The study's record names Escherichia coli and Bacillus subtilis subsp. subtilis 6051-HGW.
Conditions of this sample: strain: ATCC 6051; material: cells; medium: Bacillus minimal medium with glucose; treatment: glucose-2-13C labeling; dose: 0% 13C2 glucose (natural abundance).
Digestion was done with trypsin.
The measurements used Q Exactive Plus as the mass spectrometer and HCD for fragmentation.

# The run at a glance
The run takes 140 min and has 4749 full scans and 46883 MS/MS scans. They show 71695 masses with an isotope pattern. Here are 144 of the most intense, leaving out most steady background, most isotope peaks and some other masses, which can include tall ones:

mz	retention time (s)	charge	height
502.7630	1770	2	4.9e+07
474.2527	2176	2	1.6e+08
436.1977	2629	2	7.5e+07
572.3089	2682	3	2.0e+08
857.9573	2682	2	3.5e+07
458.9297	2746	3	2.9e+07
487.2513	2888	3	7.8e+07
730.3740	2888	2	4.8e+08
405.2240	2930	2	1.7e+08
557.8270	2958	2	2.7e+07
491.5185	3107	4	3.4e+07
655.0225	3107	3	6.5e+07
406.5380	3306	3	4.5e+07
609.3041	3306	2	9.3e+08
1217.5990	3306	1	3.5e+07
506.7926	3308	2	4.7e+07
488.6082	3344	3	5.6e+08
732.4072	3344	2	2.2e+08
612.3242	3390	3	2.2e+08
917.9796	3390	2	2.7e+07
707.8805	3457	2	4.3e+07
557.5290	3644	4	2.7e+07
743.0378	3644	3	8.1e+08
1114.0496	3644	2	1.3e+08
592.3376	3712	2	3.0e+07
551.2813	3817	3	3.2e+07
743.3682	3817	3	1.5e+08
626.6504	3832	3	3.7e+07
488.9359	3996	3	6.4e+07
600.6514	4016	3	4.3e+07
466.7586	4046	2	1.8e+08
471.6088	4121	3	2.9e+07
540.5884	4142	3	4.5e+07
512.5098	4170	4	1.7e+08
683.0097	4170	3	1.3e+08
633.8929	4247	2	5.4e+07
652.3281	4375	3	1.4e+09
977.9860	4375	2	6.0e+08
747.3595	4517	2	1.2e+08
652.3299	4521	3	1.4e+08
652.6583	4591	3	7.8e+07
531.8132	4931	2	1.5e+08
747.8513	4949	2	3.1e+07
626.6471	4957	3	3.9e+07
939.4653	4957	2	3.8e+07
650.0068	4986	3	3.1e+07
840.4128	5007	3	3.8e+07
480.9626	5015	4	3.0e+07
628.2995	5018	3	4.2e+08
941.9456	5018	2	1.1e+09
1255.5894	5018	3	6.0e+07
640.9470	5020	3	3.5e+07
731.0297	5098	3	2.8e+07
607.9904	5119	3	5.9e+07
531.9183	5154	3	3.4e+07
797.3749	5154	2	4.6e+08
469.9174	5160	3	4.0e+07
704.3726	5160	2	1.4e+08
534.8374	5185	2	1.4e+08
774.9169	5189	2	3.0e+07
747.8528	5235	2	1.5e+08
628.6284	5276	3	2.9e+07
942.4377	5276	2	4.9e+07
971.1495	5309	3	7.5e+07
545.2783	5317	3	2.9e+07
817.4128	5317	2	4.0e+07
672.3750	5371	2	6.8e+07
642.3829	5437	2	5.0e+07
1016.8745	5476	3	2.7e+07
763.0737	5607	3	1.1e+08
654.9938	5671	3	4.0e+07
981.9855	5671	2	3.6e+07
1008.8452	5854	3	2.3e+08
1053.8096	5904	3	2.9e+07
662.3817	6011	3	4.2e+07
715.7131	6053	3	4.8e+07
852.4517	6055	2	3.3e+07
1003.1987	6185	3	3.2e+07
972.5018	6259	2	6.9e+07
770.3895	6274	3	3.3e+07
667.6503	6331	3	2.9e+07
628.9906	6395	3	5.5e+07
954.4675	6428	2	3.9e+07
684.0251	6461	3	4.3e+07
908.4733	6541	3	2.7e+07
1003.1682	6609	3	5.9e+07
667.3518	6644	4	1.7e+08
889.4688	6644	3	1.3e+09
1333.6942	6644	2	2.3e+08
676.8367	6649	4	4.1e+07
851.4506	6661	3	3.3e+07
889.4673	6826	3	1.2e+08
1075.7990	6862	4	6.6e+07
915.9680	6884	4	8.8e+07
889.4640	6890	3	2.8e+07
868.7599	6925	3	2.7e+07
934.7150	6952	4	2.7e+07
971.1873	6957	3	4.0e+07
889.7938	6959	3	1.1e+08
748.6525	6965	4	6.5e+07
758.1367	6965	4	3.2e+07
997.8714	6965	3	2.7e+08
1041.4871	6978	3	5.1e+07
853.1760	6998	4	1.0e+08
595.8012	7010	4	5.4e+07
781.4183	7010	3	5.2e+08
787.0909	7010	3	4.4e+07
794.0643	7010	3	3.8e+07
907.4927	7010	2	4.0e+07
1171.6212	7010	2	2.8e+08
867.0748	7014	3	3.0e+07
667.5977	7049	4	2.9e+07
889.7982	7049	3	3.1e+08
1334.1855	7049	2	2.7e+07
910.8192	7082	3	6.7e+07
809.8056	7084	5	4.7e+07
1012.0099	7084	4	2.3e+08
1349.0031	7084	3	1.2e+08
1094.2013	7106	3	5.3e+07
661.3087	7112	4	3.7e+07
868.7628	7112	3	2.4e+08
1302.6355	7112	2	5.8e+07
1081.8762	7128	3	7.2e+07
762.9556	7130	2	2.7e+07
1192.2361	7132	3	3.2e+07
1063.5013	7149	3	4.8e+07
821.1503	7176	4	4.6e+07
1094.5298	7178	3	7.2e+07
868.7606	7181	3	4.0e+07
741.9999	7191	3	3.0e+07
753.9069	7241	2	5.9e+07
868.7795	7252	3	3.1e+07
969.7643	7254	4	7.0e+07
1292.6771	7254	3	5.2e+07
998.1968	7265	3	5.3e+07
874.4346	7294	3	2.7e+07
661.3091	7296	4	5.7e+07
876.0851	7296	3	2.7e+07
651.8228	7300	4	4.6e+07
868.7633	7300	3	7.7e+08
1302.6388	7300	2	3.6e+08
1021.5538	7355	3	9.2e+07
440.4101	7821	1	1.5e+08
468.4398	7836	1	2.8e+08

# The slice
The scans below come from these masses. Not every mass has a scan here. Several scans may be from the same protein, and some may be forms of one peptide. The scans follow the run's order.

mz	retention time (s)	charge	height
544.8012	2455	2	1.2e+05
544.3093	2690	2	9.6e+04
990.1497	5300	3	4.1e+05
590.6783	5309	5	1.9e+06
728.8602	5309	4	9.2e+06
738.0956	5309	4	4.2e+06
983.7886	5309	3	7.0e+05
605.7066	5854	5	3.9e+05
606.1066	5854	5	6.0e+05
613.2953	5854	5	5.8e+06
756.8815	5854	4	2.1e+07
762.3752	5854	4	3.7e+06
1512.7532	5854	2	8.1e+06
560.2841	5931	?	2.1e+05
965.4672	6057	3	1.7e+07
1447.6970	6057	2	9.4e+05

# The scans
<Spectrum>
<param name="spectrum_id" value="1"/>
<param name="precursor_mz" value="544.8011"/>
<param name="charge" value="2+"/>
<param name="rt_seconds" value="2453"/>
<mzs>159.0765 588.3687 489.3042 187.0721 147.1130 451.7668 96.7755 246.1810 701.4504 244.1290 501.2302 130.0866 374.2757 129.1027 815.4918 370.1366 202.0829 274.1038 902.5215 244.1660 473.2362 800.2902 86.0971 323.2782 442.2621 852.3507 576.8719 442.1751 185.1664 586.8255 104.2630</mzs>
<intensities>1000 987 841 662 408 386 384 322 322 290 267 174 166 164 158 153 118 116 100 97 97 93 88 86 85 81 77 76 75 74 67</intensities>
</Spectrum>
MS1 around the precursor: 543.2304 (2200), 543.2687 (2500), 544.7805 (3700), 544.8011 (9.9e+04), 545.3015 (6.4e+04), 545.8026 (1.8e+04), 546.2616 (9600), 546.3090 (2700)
Candidate sequences:
  DASNLVN(deam)KVK (99%)
Peak identities: y1 147.1130 | y2 246.1810 | y3 374.2757 | y4 489.3042 | y5 588.3687 | y6 701.4504 | y7 815.4918 | y8 902.5215 | y8^2 451.7668 | b2 187.0721 | b3 274.1038 | b5 501.2302 | y1-18 129.1027 | y1-17 130.0866 | b4-18 370.1366 | a2 159.0765 | a5 473.2362 | internal-SN 202.0829 | internal-N(deam)K 244.1290 | internal-VN(deam)KV 442.2621 | immonium L/I 86.0971

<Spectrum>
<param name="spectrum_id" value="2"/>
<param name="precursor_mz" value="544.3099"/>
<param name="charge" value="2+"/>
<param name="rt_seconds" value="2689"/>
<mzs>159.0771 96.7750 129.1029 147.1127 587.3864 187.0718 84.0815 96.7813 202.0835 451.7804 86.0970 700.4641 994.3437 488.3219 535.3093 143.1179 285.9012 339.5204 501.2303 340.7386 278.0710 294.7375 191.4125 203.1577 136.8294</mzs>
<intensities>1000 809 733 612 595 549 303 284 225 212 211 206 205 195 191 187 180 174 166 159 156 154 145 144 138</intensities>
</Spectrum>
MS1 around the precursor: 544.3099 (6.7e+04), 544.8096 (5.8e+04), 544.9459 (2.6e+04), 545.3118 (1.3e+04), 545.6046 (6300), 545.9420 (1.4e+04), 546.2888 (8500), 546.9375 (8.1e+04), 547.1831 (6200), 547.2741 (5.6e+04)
Against scan 1, the neutral mass is about 0.98 Da lighter. The peaks in common include scan 1's b2, b5 and y1. Moved by the same mass: that scan's y4 to 488.3219, y5 to 587.3864, y6 to 700.4641.
Candidate sequences:
  DASNLVNKVK (99%)
Peak identities: y1 147.1127 | y4 488.3219 | y5 587.3864 | y6 700.4641 | b2 187.0718 | b5 501.2303 | y1-18 129.1029 | a2 159.0771 | p-18^2 535.3093 | internal-SN 202.0835 | immonium K-17 84.0815 | immonium L/I 86.0970

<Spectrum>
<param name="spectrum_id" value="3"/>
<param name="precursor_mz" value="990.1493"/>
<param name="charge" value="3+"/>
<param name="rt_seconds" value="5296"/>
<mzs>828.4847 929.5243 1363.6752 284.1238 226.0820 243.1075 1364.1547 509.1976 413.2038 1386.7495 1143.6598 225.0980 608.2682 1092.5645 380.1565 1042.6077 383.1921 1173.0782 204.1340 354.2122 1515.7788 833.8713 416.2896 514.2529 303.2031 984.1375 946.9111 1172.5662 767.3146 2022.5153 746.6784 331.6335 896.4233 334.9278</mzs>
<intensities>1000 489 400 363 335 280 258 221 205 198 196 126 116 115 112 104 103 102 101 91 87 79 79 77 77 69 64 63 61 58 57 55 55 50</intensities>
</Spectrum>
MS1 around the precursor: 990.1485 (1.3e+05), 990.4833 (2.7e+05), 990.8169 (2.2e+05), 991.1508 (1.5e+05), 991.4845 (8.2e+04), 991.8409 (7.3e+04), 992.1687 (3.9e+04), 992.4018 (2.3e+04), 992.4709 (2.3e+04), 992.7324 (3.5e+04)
Candidate sequences:
  QNPGEVC(cam)PAK(cam)WEEGGETLTPSLDLVGK (35%)
  anything else (65%)
Peak identities: y2 204.1340 | y3 303.2031 | y4 416.2896 | y8 828.4847 | y9 929.5243 | y10 1042.6077 | y11 1143.6598 | y14 1386.7495 | y15 1515.7788 | y20^2 1092.5645 | y21^2 1172.5662 | y25^2 1363.6752 | b2 243.1075 | b2-18 225.0980 | b2-17 226.0820 | b4-17 380.1565 | b5-17 509.1976 | b6-17 608.2682 | b7-18 767.3146 | p-18^3 984.1375 | internal-PGE 284.1238 | internal-PAK(cam) 354.2122 | internal-PGEV 383.1921 | internal-PSLD 413.2038

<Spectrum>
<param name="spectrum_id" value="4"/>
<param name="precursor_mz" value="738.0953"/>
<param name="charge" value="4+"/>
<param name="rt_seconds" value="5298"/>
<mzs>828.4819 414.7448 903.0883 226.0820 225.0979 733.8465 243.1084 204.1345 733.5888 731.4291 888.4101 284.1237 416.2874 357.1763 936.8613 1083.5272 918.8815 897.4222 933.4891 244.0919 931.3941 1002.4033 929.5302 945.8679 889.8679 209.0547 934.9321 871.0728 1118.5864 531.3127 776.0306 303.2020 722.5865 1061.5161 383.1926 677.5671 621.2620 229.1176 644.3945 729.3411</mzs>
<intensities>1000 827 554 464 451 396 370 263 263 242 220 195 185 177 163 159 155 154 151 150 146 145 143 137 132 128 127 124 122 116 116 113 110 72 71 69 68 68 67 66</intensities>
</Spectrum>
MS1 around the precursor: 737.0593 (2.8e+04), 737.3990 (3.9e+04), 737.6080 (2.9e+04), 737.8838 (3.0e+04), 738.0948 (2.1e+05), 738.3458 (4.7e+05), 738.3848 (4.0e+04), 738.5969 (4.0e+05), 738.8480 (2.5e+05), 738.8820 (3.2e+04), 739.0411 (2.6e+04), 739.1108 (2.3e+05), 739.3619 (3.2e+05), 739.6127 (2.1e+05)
Candidate sequences:
  QNPGEVC(cam)PAKWEEGGETLTPSLDLVGK with a calcium ion in place of two protons (+37.947 Da) (unlocalised) (40%)
  anything else (60%)
Peak identities: y2 204.1345 | y3 303.2020 | y4 416.2874 | y5 531.3127 | y6 644.3945 | y7 731.4291 | y8 828.4819 | y8^2 414.7448 | y9 929.5302 | y17^2 934.9321 | y25^3 903.0883 | y25^4 677.5671 | b2 243.1084 | b2-18 225.0979 | b2-17 226.0820 | b17-17^2 945.8679 | b18-17^2 1002.4033 | p-18^4 733.5888 | internal-EV 229.1176 | internal-EGG 244.0919 | internal-PGE 284.1237 | internal-PGEV 383.1926 | p-18^4+i 733.8465

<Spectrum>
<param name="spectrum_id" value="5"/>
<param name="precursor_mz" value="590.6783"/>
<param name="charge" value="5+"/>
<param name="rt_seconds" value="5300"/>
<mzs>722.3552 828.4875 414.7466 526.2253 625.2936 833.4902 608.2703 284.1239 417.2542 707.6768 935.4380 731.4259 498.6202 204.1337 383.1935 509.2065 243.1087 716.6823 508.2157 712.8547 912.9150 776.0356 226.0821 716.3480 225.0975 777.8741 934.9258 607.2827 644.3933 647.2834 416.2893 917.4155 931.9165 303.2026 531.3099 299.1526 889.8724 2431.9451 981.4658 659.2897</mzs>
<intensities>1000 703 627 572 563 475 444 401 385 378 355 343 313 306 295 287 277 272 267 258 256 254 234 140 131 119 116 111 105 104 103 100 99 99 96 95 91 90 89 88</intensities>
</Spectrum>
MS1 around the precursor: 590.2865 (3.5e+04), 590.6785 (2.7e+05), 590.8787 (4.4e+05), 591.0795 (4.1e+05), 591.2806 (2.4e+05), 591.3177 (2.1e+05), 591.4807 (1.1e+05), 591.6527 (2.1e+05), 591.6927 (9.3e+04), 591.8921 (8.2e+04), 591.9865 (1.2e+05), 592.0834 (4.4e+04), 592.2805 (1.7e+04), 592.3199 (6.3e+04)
Candidate sequences:
  QNPGEVC(cam)PAKWEEGGETLTPSLDLVGK plus a calcium ion in place of two protons (+37.947 Da), site not determined (90%)
Peak identities: y2 204.1337 | y3 303.2026 | y4 416.2893 | y5 531.3099 | y6 644.3933 | y7 731.4259 | y8 828.4875 | y8^2 414.7466 | y14^2 712.8547 | y17^2 934.9258 | y20^3 722.3552 | b2 243.1087 | b5 526.2253 | b6 625.2936 | b2-18 225.0975 | b2-17 226.0821 | b5-18 508.2157 | b5-17 509.2065 | b6-18 607.2827 | b6-17 608.2703 | internal-PGE 284.1239 | internal-PGEV 383.1935

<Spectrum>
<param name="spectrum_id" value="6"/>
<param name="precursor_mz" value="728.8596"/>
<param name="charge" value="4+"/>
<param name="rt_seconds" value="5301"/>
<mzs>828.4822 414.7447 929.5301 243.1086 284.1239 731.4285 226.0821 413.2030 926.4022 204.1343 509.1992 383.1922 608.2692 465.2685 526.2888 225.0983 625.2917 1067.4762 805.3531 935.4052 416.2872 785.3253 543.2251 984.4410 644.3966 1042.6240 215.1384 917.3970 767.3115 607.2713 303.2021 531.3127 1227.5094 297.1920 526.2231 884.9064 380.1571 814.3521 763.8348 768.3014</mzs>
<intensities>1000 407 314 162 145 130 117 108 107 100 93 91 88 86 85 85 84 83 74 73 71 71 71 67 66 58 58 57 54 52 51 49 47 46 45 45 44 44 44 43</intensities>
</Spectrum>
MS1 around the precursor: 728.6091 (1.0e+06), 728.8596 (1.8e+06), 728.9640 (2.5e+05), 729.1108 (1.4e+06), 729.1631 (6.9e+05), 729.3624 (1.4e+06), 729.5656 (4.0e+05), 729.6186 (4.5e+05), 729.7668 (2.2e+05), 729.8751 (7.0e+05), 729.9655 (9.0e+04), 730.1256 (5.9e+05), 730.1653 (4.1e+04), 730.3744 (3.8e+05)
Candidate sequences:
  QNPGEVC(cam)PAKWEEGGETLTPSLDLVGK picked at isotope +1 (99%)
Peak identities: y2 204.1343 | y3 303.2021 | y4 416.2872 | y5 531.3127 | y6 644.3966 | y7 731.4285 | y8 828.4822 | y8^2 414.7447 | y9 929.5301 | y9^2 465.2685 | b2 243.1086 | b5 526.2231 | b6 625.2917 | b7 785.3253 | b17^2 935.4052 | b2-18 225.0983 | b2-17 226.0821 | b4-17 380.1571 | b5-17 509.1992 | b6-17 608.2692 | b7-18 767.3115 | b7-17 768.3014 | b17-18^2 926.4022 | internal-TL 215.1384 | internal-PGE 284.1239 | internal-PAK 297.1920 | internal-PGEV 383.1922 | internal-PSLD 413.2030 | internal-PSLDL 526.2888 | internal-PGEVC(cam) 543.2251

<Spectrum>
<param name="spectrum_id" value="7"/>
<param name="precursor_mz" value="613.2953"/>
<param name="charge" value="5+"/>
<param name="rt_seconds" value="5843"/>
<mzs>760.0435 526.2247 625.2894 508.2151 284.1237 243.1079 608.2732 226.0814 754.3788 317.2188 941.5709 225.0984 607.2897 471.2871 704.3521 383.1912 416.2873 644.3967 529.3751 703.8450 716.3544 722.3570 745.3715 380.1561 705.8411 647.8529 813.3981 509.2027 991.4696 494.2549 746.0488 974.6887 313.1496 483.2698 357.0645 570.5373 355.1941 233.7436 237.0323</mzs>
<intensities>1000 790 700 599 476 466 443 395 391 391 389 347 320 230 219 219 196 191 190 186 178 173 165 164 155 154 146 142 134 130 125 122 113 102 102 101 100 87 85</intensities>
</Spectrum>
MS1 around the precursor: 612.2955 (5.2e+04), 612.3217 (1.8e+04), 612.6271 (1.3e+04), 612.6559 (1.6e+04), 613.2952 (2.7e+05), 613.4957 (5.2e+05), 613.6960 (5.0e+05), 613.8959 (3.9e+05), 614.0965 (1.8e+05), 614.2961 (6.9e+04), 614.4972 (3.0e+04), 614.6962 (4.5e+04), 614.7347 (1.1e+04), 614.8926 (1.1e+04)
Candidate sequences:
  QNPGEVC(cam)PAKWEEGGETLTPSLDLVGKI plus a calcium ion in place of two protons (+37.947 Da), site not determined (40%)
  anything else (60%)
Peak identities: y3 317.2188 | y4 416.2873 | y5 529.3751 | y6 644.3967 | y9 941.5709 | y9^2 471.2871 | y18^2 991.4696 | y21^3 760.0435 | y22^3 813.3981 | b2 243.1079 | b5 526.2247 | b6 625.2894 | b2-18 225.0984 | b2-17 226.0814 | b4-17 380.1561 | b5-18 508.2151 | b5-17 509.2027 | b6-18 607.2897 | b6-17 608.2732 | internal-PGE 284.1237 | internal-PGEV 383.1912 | internal-PAKW 483.2698

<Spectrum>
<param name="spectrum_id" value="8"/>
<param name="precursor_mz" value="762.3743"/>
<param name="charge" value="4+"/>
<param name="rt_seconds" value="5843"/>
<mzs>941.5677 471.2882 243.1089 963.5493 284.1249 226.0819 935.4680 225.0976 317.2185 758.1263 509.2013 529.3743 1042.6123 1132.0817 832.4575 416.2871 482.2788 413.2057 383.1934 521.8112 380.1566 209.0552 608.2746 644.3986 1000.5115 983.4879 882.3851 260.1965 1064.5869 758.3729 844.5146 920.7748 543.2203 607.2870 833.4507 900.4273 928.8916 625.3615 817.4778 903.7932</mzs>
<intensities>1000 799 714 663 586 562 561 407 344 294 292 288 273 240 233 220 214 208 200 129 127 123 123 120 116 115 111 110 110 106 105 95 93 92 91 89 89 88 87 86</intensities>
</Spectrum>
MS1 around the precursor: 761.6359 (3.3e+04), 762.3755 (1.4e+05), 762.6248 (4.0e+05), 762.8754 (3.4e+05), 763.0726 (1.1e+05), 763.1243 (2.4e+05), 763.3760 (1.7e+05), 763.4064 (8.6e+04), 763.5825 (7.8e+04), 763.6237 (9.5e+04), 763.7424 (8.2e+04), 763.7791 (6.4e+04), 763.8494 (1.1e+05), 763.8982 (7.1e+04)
Candidate sequences:
  QNPGEVC(cam)PAKWEEGGETLTPSLDLVGKI with a sodium ion in place of a proton (+21.982 Da); the site is not settled (40%)
  anything else (60%)
Peak identities: y2 260.1965 | y3 317.2185 | y4 416.2871 | y5 529.3743 | y6 644.3986 | y8 844.5146 | y9 941.5677 | y9^2 471.2882 | y10 1042.6123 | y10^2 521.8112 | y18^2 983.4879 | y26^3 935.4680 | b2 243.1089 | b8 882.3851 | b2-18 225.0976 | b2-17 226.0819 | b4-17 380.1566 | b5-17 509.2013 | b6-18 607.2870 | p-17^4 758.1263 | internal-PGE 284.1249 | internal-PGEV 383.1934 | internal-PSLD 413.2057 | internal-PGEVC(cam) 543.2203 | p-17^4+i 758.3729

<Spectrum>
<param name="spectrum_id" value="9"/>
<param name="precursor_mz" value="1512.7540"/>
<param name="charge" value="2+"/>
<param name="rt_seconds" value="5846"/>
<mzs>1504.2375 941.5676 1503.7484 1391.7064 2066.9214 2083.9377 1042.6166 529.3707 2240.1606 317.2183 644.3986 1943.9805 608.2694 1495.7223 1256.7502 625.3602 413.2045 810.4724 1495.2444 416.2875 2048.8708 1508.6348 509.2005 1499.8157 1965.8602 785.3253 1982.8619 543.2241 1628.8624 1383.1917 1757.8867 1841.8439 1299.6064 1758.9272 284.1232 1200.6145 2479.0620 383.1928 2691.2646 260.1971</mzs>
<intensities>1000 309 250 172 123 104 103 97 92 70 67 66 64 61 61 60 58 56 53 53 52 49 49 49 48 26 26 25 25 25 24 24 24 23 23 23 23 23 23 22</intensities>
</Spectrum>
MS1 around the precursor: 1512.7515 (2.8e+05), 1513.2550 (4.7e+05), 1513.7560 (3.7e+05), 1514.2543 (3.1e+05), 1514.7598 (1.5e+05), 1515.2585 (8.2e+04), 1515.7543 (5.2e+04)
Candidate sequences:
  QNPGEVC(cam)PAKWEEGGETLTPSLDLVGKI (99%)
Peak identities: y2 260.1971 | y3 317.2183 | y4 416.2875 | y5 529.3707 | y6 644.3986 | y9 941.5676 | y10 1042.6166 | y12 1256.7502 | y15 1499.8157 | y16 1628.8624 | y18 1943.9805 | y21 2240.1606 | y22^2 1200.6145 | y26^2 1391.7064 | b7 785.3253 | b19 2083.9377 | y26-17^2 1383.1917 | b5-17 509.2005 | b6-17 608.2694 | b13-17 1508.6348 | b18-17 1965.8602 | b19-17 2066.9214 | b25-17 2691.2646 | p-18^2 1503.7484 | p-17^2 1504.2375 | internal-PGE 284.1232 | internal-PGEV 383.1928 | internal-PSLD 413.2045 | internal-PGEVC(cam) 543.2241 | internal-PSLDLV 625.3602

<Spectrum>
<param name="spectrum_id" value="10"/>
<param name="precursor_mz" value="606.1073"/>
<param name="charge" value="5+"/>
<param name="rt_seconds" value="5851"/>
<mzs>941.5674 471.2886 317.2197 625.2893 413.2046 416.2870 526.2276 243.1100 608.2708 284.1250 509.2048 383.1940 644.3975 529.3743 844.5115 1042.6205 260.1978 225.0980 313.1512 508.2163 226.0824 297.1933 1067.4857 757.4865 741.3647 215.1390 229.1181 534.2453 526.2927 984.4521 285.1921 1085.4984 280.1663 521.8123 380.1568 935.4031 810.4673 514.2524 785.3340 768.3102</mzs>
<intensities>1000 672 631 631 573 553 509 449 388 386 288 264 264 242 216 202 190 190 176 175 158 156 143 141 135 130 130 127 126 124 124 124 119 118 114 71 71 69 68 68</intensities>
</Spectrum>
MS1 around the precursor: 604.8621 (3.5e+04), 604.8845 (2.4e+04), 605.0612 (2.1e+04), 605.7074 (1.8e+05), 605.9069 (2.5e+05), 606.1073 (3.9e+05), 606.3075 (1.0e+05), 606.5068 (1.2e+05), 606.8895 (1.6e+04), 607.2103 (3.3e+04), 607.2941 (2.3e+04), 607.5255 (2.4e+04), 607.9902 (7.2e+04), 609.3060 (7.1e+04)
Candidate sequences:
  QNPGEVC(cam)PAKWEEGGETLTPSLDLVGKI picked at isotope +2 (99%)
Peak identities: y2 260.1978 | y3 317.2197 | y4 416.2870 | y5 529.3743 | y6 644.3975 | y7 757.4865 | y8 844.5115 | y9 941.5674 | y9^2 471.2886 | y10 1042.6205 | y10^2 521.8123 | b2 243.1100 | b5 526.2276 | b6 625.2893 | b7 785.3340 | b17^2 935.4031 | b2-18 225.0980 | b2-17 226.0824 | b4-17 380.1568 | b5-18 508.2163 | b5-17 509.2048 | b6-17 608.2708 | b7-17 768.3102 | internal-TL 215.1390 | internal-EV 229.1181 | internal-PGE 284.1250 | internal-VGK 285.1921 | internal-PAK 297.1933 | internal-PGEV 383.1940 | internal-PSLD 413.2046 | internal-PSLDL 526.2927 | internal-PAKWEE 741.3647

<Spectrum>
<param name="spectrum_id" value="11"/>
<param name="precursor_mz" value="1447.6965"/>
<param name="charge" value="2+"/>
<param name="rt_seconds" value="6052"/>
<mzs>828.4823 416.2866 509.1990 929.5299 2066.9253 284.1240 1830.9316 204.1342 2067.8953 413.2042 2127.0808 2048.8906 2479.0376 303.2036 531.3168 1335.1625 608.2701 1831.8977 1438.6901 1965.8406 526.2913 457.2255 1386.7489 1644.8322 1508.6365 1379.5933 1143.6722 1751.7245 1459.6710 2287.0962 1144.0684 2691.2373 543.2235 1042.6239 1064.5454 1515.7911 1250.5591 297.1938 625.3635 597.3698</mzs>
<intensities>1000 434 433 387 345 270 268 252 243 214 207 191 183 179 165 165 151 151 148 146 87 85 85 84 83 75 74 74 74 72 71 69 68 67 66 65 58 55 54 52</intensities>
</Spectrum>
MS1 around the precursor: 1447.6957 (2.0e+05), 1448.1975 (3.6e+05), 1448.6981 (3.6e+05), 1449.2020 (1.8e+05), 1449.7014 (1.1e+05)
Compared with scan 5, the neutral mass is about 54.98 Da lighter. Shared peaks include that scan's y2, y3, y4, y5 and y8.
Candidate sequences:
  (pyro)-QNPGEVC(cam)PAKWEEGGETLTPSLDLVGK (99%)
Peak identities: y2 204.1342 | y3 303.2036 | y4 416.2866 | y5 531.3168 | y8 828.4823 | y9 929.5299 | y10 1042.6239 | y11 1143.6722 | y14 1386.7489 | y15 1515.7911 | y16 1644.8322 | y17 1830.9316 | y20 2127.0808 | y21 2287.0962 | y21^2 1144.0684 | y25^2 1335.1625 | b5 509.1990 | b6 608.2701 | b11 1250.5591 | b12 1379.5933 | b13 1508.6365 | b16 1751.7245 | b18 1965.8406 | b19 2066.9253 | b25 2691.2373 | b19-18 2048.8906 | p-18^2 1438.6901 | internal-PGE 284.1240 | internal-PAK 297.1938 | internal-PSLD 413.2042 | internal-C(cam)PAK 457.2255 | internal-PGEVC(cam) 543.2235

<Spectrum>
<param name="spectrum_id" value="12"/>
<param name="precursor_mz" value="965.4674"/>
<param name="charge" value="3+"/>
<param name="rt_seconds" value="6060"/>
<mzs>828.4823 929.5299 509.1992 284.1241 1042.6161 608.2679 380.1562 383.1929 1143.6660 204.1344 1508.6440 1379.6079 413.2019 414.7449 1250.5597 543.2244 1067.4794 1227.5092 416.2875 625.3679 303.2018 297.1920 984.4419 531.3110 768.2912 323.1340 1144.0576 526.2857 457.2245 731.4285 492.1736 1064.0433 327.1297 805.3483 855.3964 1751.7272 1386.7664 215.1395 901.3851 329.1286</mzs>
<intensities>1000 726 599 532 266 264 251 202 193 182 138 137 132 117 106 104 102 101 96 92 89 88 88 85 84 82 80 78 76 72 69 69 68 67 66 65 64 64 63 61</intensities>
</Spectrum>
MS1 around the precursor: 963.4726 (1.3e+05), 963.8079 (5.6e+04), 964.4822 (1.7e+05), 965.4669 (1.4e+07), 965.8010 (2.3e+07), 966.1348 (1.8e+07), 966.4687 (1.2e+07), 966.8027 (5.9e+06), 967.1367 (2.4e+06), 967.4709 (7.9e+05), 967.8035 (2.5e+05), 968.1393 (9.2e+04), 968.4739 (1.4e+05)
The same neutral mass as scan 11, in a different charge state and at about the same time. Recurring here: scan 11's y4, y5, y8, y9, y10, y11, y14 and y21^2.
Candidate sequences:
  (pyro)-QNPGEVC(cam)PAKWEEGGETLTPSLDLVGK (99%)
Peak identities: y2 204.1344 | y3 303.2018 | y4 416.2875 | y5 531.3110 | y7 731.4285 | y8 828.4823 | y8^2 414.7449 | y9 929.5299 | y10 1042.6161 | y11 1143.6660 | y14 1386.7664 | y20^2 1064.0433 | y21^2 1144.0576 | b3 323.1340 | b4 380.1562 | b5 509.1992 | b6 608.2679 | b7 768.2912 | b11 1250.5597 | b12 1379.6079 | b13 1508.6440 | b16 1751.7272 | b5-17 492.1736 | internal-TL 215.1395 | internal-PGE 284.1241 | internal-PAK 297.1920 | internal-C(cam)PA 329.1286 | internal-PGEV 383.1929 | internal-PSLD 413.2019 | internal-C(cam)PAK 457.2245 | internal-PSLDL 526.2857 | internal-PGEVC(cam) 543.2244

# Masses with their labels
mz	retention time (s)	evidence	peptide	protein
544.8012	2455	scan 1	DASNLVN(deam)KVK	ahpC
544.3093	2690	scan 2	DASNLVNKVK	ahpC
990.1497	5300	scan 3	QNPGEVC(cam)PAK(cam)WEEGGETLTPSLDLVGK (only a guess)	ahpC, if the peptide is right
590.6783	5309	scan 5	QNPGEVC(cam)PAKWEEGGETLTPSLDLVGK with a calcium ion in place of two protons (+37.947 Da) (unlocalised)	ahpC
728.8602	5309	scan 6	QNPGEVC(cam)PAKWEEGGETLTPSLDLVGK picked at isotope +1	ahpC
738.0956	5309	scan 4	QNPGEVC(cam)PAKWEEGGETLTPSLDLVGK with a calcium ion in place of two protons (+37.947 Da); the site is not settled (only a guess)	ahpC, if the peptide is right
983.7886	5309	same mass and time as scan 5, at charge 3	QNPGEVC(cam)PAKWEEGGETLTPSLDLVGK plus a calcium ion in place of two protons (+37.947 Da), site not determined	ahpC
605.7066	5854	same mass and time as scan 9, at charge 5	QNPGEVC(cam)PAKWEEGGETLTPSLDLVGKI	ahpC
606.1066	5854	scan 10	QNPGEVC(cam)PAKWEEGGETLTPSLDLVGKI picked at isotope +2	ahpC
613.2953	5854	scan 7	QNPGEVC(cam)PAKWEEGGETLTPSLDLVGKI with a calcium ion in place of two protons (+37.947 Da) (unlocalised) (only a guess)	ahpC, if the peptide is right
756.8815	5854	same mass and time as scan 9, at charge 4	QNPGEVC(cam)PAKWEEGGETLTPSLDLVGKI	ahpC
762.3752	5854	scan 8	QNPGEVC(cam)PAKWEEGGETLTPSLDLVGKI plus a sodium ion in place of a proton (+21.982 Da), site not determined (only a guess)	ahpC, if the peptide is right
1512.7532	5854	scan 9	QNPGEVC(cam)PAKWEEGGETLTPSLDLVGKI	ahpC
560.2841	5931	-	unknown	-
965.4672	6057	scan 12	(pyro)-QNPGEVC(cam)PAKWEEGGETLTPSLDLVGK	ahpC
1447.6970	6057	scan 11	(pyro)-QNPGEVC(cam)PAKWEEGGETLTPSLDLVGK	ahpC

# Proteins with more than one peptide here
- Scans 1, 2, 5, 6, 9, 10, 11 and 12: 3 peptides of Alkyl hydroperoxide reductase C (ahpC, P80239). These scans cover residues 144-153 and 160-187 of its 187 residues. Scans 3, 4, 7 and 8 may belong here too.